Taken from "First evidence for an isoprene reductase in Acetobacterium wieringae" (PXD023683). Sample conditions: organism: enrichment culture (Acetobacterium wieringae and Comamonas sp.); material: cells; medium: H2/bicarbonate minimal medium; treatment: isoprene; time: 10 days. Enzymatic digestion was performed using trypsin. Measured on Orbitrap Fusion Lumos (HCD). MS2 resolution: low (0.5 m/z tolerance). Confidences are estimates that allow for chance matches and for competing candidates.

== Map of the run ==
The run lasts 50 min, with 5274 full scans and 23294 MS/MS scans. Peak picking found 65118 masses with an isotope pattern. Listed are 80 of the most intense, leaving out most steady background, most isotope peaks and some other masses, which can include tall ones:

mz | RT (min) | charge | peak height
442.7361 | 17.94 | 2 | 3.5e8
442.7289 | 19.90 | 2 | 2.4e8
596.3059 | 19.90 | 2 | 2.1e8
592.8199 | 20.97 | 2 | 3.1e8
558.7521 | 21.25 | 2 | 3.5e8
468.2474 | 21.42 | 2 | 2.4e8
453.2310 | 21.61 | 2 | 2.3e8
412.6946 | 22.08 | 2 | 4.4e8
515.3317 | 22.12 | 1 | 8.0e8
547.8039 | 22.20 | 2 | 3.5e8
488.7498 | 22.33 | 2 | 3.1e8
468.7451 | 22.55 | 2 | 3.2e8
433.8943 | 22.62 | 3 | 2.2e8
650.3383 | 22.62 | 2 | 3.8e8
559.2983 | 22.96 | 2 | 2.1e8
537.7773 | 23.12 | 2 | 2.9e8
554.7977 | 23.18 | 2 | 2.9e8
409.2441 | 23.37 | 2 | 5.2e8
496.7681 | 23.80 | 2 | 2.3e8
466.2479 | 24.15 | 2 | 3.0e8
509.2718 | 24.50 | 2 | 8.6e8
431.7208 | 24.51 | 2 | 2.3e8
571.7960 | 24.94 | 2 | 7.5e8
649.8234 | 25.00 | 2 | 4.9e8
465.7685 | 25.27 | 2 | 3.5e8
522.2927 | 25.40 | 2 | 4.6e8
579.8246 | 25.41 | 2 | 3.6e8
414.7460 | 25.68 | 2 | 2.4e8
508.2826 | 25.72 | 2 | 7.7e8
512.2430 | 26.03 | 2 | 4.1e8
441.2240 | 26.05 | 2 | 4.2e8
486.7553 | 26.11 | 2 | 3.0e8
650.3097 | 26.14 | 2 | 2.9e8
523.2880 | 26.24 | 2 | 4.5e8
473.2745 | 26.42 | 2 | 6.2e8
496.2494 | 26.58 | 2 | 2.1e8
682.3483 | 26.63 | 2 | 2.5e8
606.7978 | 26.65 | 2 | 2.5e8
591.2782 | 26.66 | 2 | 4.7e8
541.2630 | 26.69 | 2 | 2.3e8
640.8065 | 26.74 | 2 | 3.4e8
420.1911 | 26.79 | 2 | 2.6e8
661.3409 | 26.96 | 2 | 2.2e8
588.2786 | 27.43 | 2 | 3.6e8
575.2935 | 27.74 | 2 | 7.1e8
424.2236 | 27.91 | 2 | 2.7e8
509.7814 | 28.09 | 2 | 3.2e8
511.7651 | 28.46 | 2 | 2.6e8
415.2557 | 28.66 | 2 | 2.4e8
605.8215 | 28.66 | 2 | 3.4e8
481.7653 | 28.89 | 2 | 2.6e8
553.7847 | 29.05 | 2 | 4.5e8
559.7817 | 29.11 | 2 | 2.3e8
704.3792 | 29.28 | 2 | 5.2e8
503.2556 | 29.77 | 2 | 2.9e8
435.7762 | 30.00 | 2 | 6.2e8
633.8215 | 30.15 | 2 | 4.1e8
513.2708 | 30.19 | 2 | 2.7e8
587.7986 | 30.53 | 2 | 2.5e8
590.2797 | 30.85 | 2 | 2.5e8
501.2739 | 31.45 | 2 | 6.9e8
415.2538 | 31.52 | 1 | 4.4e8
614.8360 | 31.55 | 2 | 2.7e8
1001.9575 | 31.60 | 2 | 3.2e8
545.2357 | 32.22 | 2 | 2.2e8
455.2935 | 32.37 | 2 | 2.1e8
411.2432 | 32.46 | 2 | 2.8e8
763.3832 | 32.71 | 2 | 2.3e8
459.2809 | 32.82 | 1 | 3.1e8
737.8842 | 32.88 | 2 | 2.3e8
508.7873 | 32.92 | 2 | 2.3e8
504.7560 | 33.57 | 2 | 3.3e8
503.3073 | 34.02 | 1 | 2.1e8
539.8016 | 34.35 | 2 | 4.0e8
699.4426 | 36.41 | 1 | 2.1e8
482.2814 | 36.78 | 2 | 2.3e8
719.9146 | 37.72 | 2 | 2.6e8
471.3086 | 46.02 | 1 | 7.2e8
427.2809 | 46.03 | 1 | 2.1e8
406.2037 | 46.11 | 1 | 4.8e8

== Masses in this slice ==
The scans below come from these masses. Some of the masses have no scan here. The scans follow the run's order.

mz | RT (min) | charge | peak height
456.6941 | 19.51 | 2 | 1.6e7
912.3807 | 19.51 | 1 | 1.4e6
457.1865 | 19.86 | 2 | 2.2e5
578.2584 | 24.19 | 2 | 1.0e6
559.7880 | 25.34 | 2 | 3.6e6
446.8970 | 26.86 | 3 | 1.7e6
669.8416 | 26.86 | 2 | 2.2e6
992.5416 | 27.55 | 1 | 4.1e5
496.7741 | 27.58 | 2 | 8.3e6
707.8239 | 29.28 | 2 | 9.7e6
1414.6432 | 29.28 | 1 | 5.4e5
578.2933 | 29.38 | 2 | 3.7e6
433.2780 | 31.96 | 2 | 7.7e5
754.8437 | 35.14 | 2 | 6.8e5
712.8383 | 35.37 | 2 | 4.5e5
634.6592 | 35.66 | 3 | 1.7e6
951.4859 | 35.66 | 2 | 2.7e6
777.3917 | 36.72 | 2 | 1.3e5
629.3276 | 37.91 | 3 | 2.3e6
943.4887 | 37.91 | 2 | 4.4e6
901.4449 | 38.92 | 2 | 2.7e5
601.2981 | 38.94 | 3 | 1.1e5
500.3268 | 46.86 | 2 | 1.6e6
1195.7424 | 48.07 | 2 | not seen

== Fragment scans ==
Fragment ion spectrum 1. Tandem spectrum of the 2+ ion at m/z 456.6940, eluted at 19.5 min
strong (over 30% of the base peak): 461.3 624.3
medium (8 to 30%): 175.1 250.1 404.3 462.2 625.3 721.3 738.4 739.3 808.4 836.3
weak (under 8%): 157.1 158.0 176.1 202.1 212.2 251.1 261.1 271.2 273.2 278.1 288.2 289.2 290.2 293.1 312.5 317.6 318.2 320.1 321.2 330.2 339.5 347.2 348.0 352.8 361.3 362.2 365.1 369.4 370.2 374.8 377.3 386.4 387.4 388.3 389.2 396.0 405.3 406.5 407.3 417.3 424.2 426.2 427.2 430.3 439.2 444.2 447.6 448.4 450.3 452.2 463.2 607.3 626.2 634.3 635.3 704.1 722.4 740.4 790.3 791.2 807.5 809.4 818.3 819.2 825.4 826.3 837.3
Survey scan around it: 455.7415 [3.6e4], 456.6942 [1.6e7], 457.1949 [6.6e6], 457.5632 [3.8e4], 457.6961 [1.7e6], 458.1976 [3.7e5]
Assignments: 175.1 is b2 or y1, 261.1 is a3, 271.2 is b3-H2O, 273.2 is y2-NH3, 289.2 is b3, 290.2 is y2, 347.2 is y3, 404.3 is y4, 405.3 is y4 13C, 424.2 is a4, 444.2 is y5-NH3, 461.3 is y5, 462.2 is y5 13C, 624.3 is y6, 625.3 is y6 13C, 721.3 is b8-NH3 or y7-NH3, 738.4 is y7, 808.4 is y8-NH3, 809.4 is y8-NH3 13C, 825.4 is y8, 826.3 is y8 13C
Plausible peptides:
1. SSNYGGGDR (prob. 99%)

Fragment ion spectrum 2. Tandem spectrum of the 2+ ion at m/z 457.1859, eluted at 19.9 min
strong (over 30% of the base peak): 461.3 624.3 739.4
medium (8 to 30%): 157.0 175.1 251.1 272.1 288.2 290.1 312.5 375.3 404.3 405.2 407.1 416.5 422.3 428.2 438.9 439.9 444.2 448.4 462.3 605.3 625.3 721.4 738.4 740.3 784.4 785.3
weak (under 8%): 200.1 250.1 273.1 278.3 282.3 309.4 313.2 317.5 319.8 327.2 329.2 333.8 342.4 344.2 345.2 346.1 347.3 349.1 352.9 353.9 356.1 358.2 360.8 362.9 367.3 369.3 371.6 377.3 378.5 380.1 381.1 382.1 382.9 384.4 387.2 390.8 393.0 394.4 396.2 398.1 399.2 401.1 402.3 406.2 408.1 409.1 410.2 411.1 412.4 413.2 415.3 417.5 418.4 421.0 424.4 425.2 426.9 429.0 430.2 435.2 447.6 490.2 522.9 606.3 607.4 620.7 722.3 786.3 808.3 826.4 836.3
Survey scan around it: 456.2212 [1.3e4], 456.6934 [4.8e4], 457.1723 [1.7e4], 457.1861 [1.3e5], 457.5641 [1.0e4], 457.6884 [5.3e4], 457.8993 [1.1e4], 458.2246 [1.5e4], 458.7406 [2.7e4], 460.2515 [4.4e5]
Relative to scan 1, this peptide measures about 0.98 Da heavier. The peaks in common include scan 1's y3, y4, y5 and y6.
Assignments: 157.0 is b2-H2O, 175.1 is b2 or y1, 272.1 is b3-H2O, 290.1 is b3 or y2, 329.2 is y3-H2O, 347.3 is y3, 387.2 is y4-NH3, 404.3 is y4, 435.2 is b4-H2O, 444.2 is y5-NH3, 448.4 is parent-H2O^2, 461.3 is y5, 462.3 is y5 13C, 624.3 is y6, 625.3 is y6 13C, 721.4 is y7-H2O or b8-H2O, 739.4 is y7, 740.3 is y7 13C, 808.3 is y8-H2O, 826.4 is y8
Plausible peptides:
1. SSN[+0.9840]YGGGDR (prob. 95%)

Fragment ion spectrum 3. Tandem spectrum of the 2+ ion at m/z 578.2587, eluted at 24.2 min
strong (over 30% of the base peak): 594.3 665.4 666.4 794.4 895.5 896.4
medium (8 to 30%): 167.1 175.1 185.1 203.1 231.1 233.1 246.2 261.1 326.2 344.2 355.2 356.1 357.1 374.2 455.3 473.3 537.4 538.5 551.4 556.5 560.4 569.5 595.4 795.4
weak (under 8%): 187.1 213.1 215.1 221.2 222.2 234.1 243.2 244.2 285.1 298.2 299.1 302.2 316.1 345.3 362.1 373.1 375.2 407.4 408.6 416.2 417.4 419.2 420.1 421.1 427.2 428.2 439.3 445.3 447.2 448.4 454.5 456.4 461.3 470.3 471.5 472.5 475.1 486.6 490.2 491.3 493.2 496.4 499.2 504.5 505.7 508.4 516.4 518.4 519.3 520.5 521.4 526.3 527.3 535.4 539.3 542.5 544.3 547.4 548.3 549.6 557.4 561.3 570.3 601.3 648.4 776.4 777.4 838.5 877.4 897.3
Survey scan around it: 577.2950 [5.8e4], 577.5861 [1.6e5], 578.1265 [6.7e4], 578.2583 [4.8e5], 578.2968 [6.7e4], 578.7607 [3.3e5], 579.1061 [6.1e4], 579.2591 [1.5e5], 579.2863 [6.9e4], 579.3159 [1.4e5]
Assignments: 175.1 is y1, 233.1 is a2, 243.2 is b2-H2O, 246.2 is y2, 261.1 is b2, 344.2 is b3-H2O, 362.1 is b3, 374.2 is y3, 375.2 is y3 13C, 473.3 is b4-H2O, 519.3 is y4-H2O, 537.4 is y4, 544.3 is b5-H2O, 569.5 is parent-H2O^2, 594.3 is y5, 595.4 is y5 13C, 601.3 is b6-H2O, 648.4 is y6-NH3, 665.4 is y6, 666.4 is y6 13C, 776.4 is y7-H2O, 794.4 is y7, 795.4 is y7 13C, 877.4 is y8-H2O, 895.5 is y8, 896.4 is y8 13C
Plausible peptides:
1. EMTEAGYQAR (prob. 99%)

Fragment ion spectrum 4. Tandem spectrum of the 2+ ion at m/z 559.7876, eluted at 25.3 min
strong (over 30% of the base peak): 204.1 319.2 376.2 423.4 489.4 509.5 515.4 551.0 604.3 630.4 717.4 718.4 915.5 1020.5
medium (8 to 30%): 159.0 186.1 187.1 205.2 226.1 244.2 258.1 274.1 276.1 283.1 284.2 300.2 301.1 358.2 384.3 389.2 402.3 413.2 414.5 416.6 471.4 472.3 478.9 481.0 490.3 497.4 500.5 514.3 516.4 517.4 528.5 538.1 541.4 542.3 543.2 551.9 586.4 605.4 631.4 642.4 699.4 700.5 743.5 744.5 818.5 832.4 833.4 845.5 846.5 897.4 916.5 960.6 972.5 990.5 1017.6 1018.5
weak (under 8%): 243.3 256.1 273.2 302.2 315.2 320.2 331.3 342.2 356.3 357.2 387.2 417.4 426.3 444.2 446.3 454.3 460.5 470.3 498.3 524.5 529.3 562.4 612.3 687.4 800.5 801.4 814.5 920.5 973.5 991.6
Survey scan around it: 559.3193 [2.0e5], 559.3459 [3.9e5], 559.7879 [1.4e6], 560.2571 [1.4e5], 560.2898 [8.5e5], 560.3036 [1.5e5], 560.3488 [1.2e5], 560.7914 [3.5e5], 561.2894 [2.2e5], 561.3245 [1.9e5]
Assignments: 186.1 is y2-H2O or b2-NH3, 204.1 is y2, 256.1 is b3-H2O, 274.1 is b3, 384.3 is b4-H2O, 402.3 is b4, 423.4 is y8^2, 489.4 is y5, 490.3 is y5 13C, 497.4 is b5-H2O, 515.4 is b5, 516.4 is b5 13C, 551.0 is parent-H2O^2, 586.4 is y6-H2O, 604.3 is y6, 605.4 is y6 13C, 612.3 is b6-H2O, 630.4 is b6, 631.4 is b6 13C, 687.4 is b7, 699.4 is y7-H2O, 717.4 is y7, 718.4 is y7 13C, 845.5 is y8, 846.5 is y8 13C, 897.4 is b9-H2O, 915.5 is b9, 972.5 is b10, 973.5 is b10 13C
Plausible peptides:
1. DSAKLDGDLGK (prob. 85%)
2. DSAKLDGLDGK (prob. 15%)
Two adjacent residues could be the other way round.

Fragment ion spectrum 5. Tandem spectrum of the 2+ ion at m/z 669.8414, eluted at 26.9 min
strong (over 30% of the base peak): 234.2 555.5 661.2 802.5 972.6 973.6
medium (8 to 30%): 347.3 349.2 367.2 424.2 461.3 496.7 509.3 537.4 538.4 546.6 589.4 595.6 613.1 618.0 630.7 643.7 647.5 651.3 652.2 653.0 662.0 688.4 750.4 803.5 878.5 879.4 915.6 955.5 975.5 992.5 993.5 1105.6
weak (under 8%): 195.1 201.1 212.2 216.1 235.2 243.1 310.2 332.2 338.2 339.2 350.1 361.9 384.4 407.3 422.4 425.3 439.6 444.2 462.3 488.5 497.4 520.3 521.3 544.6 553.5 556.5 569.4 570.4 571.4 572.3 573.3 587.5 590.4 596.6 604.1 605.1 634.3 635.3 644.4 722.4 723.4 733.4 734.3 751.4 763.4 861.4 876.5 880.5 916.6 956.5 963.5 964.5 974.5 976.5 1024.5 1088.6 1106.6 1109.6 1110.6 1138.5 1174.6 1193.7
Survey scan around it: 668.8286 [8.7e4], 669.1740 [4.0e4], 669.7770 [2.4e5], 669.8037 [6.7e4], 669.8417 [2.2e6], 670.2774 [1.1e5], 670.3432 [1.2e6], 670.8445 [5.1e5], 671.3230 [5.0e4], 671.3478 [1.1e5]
Assignments: 212.2 is b2-H2O, 234.2 is y2, 339.2 is a3, 347.3 is y3, 349.2 is b3-H2O, 367.2 is b3, 407.3 is b4-NH3, 424.2 is b4, 425.3 is b4 13C, 461.3 is y4, 462.3 is y4 13C, 509.3 is a5, 520.3 is b5-NH3, 537.4 is b5, 538.4 is b5 13C, 555.5 is y10^2, 571.4 is y5-H2O, 589.4 is y5, 590.4 is y5 13C, 613.1 is y11^2, 634.3 is b6-NH3, 651.3 is b6, 661.2 is parent-H2O^2, 688.4 is y6, 722.4 is a7, 733.4 is b7-NH3, 750.4 is b7, 751.4 is b7 13C, 802.5 is y7, 803.5 is y7 13C, 861.4 is b8-NH3, 878.5 is b8, 879.4 is b8 13C, 915.6 is y8, 916.6 is y8 13C, 955.5 is y9-NH3, 956.5 is y9-NH3 13C, 964.5 is a9, 972.6 is y9, 973.6 is y9 13C, 975.5 is b9-NH3, 976.5 is b9-NH3 13C, 992.5 is b9, 993.5 is b9 13C, 1088.6 is b10-NH3, 1105.6 is b10, 1106.6 is b10 13C, 1109.6 is y10, 1110.6 is y10 13C, 1174.6 is b11-H2O
Plausible peptides:
1. NDHGINVQNLSK (prob. 99%)

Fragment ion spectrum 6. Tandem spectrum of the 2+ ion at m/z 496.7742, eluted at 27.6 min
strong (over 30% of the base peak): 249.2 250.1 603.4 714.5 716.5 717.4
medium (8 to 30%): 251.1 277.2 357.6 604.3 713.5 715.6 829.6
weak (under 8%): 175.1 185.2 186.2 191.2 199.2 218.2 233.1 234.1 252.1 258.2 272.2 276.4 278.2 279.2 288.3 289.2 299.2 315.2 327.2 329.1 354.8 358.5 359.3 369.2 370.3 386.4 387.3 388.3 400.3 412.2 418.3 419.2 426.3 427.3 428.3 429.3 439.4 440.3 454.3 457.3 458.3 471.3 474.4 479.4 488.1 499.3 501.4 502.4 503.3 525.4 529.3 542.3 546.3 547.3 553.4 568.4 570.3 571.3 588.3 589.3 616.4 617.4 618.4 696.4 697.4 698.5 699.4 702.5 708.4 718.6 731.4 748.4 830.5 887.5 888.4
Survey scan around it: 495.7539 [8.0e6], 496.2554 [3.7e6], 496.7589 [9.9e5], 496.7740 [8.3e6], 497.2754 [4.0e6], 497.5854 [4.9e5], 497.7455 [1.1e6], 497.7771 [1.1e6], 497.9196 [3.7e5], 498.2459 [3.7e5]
Assignments: 218.2 is y2, 249.2 is a2, 277.2 is b2, 289.2 is y3, 400.3 is y4-H2O, 418.3 is y4, 419.2 is y4 13C, 529.3 is y5-NH3, 546.3 is y5, 547.3 is y5 13C, 603.4 is y6, 604.3 is y6 13C, 698.5 is y7-H2O, 716.5 is y7, 717.4 is y7 13C, 829.6 is y8, 830.5 is y8 13C
Plausible peptides:
1. YIIGQEAAK (prob. 98%)

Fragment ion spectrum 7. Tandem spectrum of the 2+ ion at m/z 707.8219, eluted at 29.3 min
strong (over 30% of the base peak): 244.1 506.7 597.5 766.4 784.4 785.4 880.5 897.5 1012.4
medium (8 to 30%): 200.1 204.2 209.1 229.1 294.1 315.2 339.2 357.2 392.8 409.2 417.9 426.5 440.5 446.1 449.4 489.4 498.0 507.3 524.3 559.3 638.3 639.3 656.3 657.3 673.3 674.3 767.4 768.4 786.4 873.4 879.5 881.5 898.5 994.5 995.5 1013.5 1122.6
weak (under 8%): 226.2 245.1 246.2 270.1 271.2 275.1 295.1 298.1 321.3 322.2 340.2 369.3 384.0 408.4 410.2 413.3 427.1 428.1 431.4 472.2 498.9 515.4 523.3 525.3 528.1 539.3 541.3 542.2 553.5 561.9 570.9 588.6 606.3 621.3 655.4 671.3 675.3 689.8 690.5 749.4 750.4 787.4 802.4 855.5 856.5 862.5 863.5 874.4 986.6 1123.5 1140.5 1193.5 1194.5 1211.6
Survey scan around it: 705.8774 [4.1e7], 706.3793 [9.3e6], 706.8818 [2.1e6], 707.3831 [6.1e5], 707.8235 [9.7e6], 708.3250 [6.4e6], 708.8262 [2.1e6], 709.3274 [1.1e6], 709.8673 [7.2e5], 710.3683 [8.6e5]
Assignments: 204.2 is y3, 209.1 is b2-NH3, 226.2 is b2, 275.1 is y4, 321.3 is b3-H2O, 322.2 is b3-NH3, 339.2 is b3, 409.2 is b4-NH3, 523.3 is b5-H2O, 524.3 is b5-NH3, 525.3 is b5-NH3 13C, 541.3 is b5, 638.3 is b6-H2O, 639.3 is b6-NH3, 656.3 is b6, 657.3 is b6 13C, 766.4 is b7-H2O, 784.4 is b7, 785.4 is b7 13C, 879.5 is b8-H2O, 880.5 is b8-NH3, 881.5 is b8-NH3 13C, 897.5 is b8, 898.5 is b8 13C, 994.5 is b9-H2O, 1012.4 is b9, 1013.5 is b9 13C, 1122.6 is b10-H2O, 1140.5 is b10, 1193.5 is b11-H2O, 1194.5 is b11-NH3, 1211.6 is b11
Plausible peptides:
1. QPISDDQLDQAAGG (prob. 90%)

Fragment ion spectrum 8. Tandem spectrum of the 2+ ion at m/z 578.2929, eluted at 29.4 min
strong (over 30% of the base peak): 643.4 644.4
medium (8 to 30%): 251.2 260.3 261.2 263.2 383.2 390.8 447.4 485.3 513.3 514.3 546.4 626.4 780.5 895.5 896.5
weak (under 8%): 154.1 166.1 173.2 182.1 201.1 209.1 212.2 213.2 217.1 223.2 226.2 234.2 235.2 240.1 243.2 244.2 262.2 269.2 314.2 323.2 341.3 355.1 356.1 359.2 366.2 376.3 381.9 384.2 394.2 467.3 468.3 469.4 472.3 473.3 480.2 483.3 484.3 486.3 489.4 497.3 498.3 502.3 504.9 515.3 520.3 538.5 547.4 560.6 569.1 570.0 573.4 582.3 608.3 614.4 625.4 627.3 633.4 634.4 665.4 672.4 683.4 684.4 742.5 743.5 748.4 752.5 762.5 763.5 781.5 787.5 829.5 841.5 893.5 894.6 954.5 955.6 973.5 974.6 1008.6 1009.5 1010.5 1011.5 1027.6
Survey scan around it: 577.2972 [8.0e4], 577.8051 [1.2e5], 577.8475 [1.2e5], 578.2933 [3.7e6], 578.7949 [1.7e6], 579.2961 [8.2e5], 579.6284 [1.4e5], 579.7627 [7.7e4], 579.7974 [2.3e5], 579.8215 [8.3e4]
Assignments: 235.2 is a2, 243.2 is y2-H2O, 244.2 is y2-NH3, 261.2 is y2, 263.2 is b2, 390.8 is y7^2 or b7^2, 447.4 is y8^2, 472.3 is y4-NH3, 473.3 is y4-NH3 13C, 485.3 is a4, 489.4 is y4, 513.3 is b4, 514.3 is b4 13C, 546.4 is y5, 547.4 is y5 13C, 625.4 is y6-H2O, 626.4 is y6-NH3, 627.3 is y6-NH3 13C, 643.4 is y6, 644.4 is y6 13C, 780.5 is y7 or b7, 893.5 is y8, 895.5 is b8, 896.5 is b8 13C, 1008.6 is y9, 1009.5 is b9
Plausible peptides:
1. FDIHPGLDNK (prob. 99%)

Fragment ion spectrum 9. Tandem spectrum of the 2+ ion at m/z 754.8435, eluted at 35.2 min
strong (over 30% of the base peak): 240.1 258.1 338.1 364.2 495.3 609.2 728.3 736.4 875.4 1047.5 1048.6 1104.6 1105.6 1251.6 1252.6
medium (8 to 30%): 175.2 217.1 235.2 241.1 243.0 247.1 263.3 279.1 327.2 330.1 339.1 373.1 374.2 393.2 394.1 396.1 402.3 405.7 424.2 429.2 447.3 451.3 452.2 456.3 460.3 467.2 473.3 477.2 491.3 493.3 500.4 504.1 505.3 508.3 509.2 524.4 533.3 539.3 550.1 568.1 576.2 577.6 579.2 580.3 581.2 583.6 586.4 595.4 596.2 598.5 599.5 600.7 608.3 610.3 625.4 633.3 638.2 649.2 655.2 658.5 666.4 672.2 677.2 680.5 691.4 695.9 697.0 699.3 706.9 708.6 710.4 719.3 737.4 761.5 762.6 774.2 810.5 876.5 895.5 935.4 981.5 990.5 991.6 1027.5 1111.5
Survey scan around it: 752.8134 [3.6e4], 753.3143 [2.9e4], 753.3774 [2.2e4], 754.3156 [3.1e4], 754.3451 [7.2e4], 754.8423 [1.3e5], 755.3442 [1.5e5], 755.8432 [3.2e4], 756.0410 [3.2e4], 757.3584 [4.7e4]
Assignments: 175.2 is y1, 240.1 is b2-H2O, 258.1 is b2, 338.1 is y2, 451.3 is y3, 491.3 is a5, 524.4 is y8^2, 598.5 is y4, 761.5 is y5, 875.4 is y6, 876.5 is y6 13C, 990.5 is y7, 1047.5 is y8, 1104.6 is y9, 1105.6 is y9 13C, 1251.6 is y10, 1252.6 is y10 13C
Plausible peptides:
1. EQFGGDNYFIYR (prob. 99%)

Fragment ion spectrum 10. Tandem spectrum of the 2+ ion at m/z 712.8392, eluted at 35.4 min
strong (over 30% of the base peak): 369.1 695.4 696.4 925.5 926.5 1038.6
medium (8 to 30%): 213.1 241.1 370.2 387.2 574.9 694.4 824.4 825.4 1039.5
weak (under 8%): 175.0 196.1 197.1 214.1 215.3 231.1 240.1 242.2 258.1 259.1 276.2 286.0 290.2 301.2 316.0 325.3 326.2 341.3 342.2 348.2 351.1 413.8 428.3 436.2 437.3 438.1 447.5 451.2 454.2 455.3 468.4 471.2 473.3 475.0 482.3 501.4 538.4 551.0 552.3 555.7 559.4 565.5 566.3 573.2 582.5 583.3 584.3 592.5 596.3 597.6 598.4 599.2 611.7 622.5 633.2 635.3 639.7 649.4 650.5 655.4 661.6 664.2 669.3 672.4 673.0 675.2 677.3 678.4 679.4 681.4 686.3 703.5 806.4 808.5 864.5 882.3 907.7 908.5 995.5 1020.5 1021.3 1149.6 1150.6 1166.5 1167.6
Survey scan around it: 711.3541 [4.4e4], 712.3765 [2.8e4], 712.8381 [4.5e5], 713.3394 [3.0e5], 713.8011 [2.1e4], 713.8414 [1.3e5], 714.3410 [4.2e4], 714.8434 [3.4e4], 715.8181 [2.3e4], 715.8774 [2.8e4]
Assignments: 175.0 is y1, 231.1 is a2, 241.1 is b2-H2O, 259.1 is b2, 369.1 is b3-H2O, 387.2 is b3, 451.2 is y3, 482.3 is b4-H2O, 574.9 is y9-H2O^2, 583.3 is b5-H2O, 598.4 is y4, 695.4 is y5, 696.4 is y5 13C, 806.4 is y6-H2O, 824.4 is y6, 825.4 is y6 13C, 908.5 is y7-NH3, 925.5 is y7, 926.5 is y7 13C, 1020.5 is y8-H2O, 1021.3 is y8-H2O 13C, 1038.6 is y8, 1039.5 is y8 13C, 1149.6 is y9-NH3, 1150.6 is y9-NH3 13C, 1166.5 is y9, 1167.6 is y9 13C
Plausible peptides:
1. EEQLTEPFFER (prob. 99%)

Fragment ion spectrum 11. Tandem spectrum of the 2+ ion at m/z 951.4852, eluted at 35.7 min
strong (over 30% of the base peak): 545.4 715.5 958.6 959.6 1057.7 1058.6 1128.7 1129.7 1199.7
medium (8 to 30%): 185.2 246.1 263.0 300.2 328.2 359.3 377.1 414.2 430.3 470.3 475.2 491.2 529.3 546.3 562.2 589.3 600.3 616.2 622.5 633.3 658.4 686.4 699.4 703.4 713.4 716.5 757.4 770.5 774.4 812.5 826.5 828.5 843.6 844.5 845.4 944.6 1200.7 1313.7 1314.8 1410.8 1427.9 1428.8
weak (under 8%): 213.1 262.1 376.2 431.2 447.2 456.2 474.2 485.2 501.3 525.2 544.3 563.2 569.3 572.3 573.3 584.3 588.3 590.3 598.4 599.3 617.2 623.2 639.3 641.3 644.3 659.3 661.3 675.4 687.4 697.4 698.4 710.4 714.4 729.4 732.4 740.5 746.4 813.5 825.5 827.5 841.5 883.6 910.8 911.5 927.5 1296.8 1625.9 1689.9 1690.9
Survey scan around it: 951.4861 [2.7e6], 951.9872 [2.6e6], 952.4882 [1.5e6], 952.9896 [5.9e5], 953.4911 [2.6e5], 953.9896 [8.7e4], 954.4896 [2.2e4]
Assignments: 185.2 is a2, 213.1 is b2, 246.1 is y2, 300.2 is a3, 328.2 is b3, 359.3 is y3, 430.3 is y4, 431.2 is y4 13C, 447.2 is a4, 475.2 is b4, 529.3 is y10^2, 545.4 is y5, 546.3 is y5 13C, 572.3 is b5-NH3, 589.3 is b5, 600.3 is y12^2, 658.4 is y6, 659.3 is y6 13C, 675.4 is a6, 686.4 is b6-NH3, 687.4 is b6-NH3 13C, 697.4 is y7-H2O, 703.4 is b6, 715.5 is y7, 716.5 is y7 13C, 746.4 is a7, 757.4 is b7-NH3, 774.4 is b7, 825.5 is y8-H2O, 826.5 is y8-NH3, 828.5 is b8-NH3, 843.6 is y8, 844.5 is y8 13C, 845.4 is b8, 927.5 is b9-NH3, 944.6 is b9, 958.6 is y9, 959.6 is y9 13C, 1057.7 is y10, 1058.6 is y10 13C, 1128.7 is y11, 1129.7 is y11 13C, 1199.7 is y12, 1200.7 is y12 13C, 1296.8 is y13-NH3, 1313.7 is y13, 1314.8 is y13 13C, 1410.8 is y14-NH3, 1427.9 is y14, 1428.8 is y14 13C, 1689.9 is y16, 1690.9 is y16 13C
Plausible peptides:
1. IVDM[+15.9949]NNAAVDQGIDALVK (prob. 99%)

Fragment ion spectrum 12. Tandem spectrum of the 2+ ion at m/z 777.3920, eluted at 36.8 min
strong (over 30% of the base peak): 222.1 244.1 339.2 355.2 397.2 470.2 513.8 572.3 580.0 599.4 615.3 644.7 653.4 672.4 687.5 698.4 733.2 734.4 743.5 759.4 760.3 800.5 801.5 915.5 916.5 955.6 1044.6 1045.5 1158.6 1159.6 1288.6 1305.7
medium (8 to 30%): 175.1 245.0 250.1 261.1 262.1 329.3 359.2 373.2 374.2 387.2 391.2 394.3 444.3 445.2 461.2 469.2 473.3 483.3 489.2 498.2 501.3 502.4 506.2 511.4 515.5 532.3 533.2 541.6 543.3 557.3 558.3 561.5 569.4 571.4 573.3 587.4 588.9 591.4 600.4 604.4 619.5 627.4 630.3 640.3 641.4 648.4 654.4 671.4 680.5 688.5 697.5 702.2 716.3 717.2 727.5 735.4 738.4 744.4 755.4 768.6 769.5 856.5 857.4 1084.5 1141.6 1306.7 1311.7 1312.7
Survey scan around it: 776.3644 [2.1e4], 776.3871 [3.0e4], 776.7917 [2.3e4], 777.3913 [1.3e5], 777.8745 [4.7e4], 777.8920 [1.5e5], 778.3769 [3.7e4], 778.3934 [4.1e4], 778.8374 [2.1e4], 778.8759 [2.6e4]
Assignments: 175.1 is y1, 339.2 is b3, 387.2 is y3, 470.2 is b4, 483.3 is y4-H2O, 501.3 is y4, 558.3 is y5, 599.4 is b5, 615.3 is y6, 698.4 is b6, 743.5 is y7, 744.4 is y7 13C, 768.6 is parent-H2O^2, 856.5 is y8, 955.6 is y9, 1084.5 is y10, 1311.7 is y12-NH3, 1312.7 is y12-NH3 13C
Plausible peptides:
1. [-17.0265]-QNLMEVIKGGNPDR (prob. 95%)

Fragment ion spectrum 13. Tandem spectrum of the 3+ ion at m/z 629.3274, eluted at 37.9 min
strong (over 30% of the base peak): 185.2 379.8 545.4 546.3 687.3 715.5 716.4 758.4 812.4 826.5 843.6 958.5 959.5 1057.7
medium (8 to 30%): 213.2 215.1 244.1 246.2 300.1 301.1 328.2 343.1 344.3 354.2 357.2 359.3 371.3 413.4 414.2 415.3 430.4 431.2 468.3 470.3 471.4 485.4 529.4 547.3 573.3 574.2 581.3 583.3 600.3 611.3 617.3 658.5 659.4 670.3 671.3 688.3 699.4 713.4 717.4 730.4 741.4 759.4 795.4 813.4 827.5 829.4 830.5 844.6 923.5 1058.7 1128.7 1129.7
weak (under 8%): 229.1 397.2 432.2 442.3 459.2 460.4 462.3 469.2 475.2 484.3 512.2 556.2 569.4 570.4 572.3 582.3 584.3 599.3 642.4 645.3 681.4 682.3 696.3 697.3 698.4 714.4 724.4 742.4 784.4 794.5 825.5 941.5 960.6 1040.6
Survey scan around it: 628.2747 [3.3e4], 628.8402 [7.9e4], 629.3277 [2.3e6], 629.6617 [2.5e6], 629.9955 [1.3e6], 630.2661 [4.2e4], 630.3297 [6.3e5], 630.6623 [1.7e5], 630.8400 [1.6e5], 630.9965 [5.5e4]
Compared with scan 11, this peptide measures about 16.00 Da lighter. Recurring here: scan 11's y5, y6, y7, y8, y9, y10, y10^2 and y11. Moved by the same mass: that scan's b4 to 459.2, b5 to 573.3, b6 to 687.3, b7 to 758.4, b8 to 829.4.
Assignments: 185.2 is a2, 213.2 is b2, 246.2 is y2, 300.1 is a3, 328.2 is b3, 359.3 is y3, 379.8 is b7^2, 430.4 is y4, 431.2 is y4 13C, 459.2 is b4, 529.4 is y10^2, 545.4 is y5, 573.3 is b5, 574.2 is b5 13C, 658.5 is y6, 670.3 is b6-NH3, 687.3 is b6, 688.3 is b6 13C, 715.5 is y7, 716.4 is y7 13C, 730.4 is a7, 741.4 is b7-NH3, 742.4 is b7-NH3 13C, 758.4 is b7, 759.4 is b7 13C, 825.5 is y8-H2O, 826.5 is y8-NH3, 827.5 is y8-NH3 13C, 829.4 is b8, 830.5 is b8 13C, 843.6 is y8, 844.6 is y8 13C, 941.5 is y9-NH3, 958.5 is y9, 959.5 is y9 13C, 1040.6 is y10-NH3, 1057.7 is y10, 1058.7 is y10 13C, 1128.7 is y11, 1129.7 is y11 13C
Plausible peptides:
1. IVDMNNAAVDQGIDALVK (prob. 99%)

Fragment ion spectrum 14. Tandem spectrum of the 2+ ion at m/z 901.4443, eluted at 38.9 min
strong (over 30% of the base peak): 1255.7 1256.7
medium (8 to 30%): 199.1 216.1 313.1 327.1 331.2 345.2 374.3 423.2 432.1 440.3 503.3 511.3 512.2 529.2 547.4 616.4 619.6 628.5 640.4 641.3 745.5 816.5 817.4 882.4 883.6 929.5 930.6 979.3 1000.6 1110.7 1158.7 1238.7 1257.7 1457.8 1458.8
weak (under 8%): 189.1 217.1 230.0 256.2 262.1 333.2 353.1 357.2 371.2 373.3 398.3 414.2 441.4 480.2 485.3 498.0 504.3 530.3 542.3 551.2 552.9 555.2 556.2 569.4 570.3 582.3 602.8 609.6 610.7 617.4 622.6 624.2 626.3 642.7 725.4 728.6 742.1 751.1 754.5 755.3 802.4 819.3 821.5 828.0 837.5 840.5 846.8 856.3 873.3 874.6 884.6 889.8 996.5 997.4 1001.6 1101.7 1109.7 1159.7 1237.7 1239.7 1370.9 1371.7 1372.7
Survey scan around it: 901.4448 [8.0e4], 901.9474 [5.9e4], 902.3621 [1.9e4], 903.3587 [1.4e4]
Assignments: 189.1 is a2, 199.1 is b2-H2O, 327.1 is b3-H2O, 345.2 is b3, 357.2 is y3-NH3, 374.3 is y3, 414.2 is b4-H2O, 432.1 is b4, 485.3 is y4-H2O, 503.3 is y4, 529.2 is b5-H2O, 547.4 is b5, 616.4 is y5, 617.4 is y5 13C, 619.6 is y12-H2O^2, 626.3 is b6-H2O, 628.5 is y12^2, 745.5 is y6, 802.4 is b8, 816.5 is y7, 817.4 is y7 13C, 856.3 is b9-NH3, 873.3 is b9, 929.5 is y8, 930.6 is y8 13C, 1000.6 is y9, 1001.6 is y9 13C, 1101.7 is y10, 1158.7 is y11, 1159.7 is y11 13C, 1237.7 is y12-H2O, 1238.7 is y12-NH3, 1239.7 is y12-NH3 13C, 1255.7 is y12, 1256.7 is y12 13C, 1370.9 is y13, 1371.7 is y13 13C, 1457.8 is y14, 1458.8 is y14 13C
Plausible peptides:
1. DTQSDPGTALAELENLK (prob. 99%)

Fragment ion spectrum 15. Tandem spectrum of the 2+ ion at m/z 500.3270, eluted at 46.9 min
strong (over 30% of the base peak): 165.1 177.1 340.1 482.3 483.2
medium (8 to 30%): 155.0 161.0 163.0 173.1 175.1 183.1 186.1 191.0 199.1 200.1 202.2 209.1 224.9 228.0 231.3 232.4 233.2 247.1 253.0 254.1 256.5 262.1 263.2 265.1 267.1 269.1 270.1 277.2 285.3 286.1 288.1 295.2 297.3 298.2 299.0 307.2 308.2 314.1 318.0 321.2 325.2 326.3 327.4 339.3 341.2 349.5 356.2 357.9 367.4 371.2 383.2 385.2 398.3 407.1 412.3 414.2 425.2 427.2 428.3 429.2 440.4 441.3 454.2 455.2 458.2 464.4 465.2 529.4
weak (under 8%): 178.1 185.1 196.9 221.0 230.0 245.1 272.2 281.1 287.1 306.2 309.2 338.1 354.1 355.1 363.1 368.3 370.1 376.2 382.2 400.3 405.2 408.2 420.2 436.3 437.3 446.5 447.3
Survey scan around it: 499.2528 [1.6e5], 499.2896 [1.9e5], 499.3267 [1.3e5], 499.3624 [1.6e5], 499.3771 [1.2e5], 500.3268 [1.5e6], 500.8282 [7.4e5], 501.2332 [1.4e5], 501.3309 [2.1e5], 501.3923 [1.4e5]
Assignments: nothing assigned
Plausible peptides: unassigned

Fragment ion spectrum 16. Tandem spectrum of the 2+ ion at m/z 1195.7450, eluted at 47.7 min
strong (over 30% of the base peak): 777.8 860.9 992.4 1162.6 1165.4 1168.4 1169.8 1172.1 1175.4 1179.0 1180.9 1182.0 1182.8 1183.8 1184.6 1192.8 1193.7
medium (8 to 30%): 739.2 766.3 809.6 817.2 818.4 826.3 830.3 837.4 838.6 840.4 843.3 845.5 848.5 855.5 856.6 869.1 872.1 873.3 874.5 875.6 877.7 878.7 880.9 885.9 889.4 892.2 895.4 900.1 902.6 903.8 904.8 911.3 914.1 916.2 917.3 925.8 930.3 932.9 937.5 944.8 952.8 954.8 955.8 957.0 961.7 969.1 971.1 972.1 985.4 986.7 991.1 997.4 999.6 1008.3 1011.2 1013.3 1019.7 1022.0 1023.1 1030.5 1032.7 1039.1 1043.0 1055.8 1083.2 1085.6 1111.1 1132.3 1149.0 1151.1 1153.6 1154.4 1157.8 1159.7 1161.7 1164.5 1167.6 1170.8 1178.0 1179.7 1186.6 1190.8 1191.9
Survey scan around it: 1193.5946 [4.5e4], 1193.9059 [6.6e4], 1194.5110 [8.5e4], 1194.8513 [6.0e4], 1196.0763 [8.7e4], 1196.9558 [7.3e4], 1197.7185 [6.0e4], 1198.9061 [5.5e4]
Assignments: nothing assigned
Plausible peptides: no confident match

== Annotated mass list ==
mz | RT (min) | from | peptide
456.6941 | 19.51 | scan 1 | SSNYGGGDR
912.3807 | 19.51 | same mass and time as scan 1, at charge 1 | SSNYGGGDR
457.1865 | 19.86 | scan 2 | SSN[+0.9840]YGGGDR
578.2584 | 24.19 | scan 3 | EMTEAGYQAR
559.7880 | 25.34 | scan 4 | DSAKLDGDLGK
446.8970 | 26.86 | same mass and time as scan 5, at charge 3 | NDHGINVQNLSK
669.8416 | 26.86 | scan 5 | NDHGINVQNLSK
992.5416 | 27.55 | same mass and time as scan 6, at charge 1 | YIIGQEAAK
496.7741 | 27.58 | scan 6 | YIIGQEAAK
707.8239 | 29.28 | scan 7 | QPISDDQLDQAAGG
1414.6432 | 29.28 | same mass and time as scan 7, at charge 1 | QPISDDQLDQAAGG
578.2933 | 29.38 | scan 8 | FDIHPGLDNK
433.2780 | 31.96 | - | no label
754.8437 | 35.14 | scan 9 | EQFGGDNYFIYR
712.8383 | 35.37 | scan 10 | EEQLTEPFFER
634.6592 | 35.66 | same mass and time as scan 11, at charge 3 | IVDM[+15.9949]NNAAVDQGIDALVK
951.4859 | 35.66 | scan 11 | IVDM[+15.9949]NNAAVDQGIDALVK
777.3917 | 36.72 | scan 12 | [-17.0265]-QNLMEVIKGGNPDR
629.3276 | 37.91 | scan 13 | IVDMNNAAVDQGIDALVK
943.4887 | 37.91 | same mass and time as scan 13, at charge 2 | IVDMNNAAVDQGIDALVK
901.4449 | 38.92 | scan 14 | DTQSDPGTALAELENLK
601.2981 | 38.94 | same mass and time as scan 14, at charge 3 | DTQSDPGTALAELENLK
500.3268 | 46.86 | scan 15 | no label
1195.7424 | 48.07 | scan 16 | no label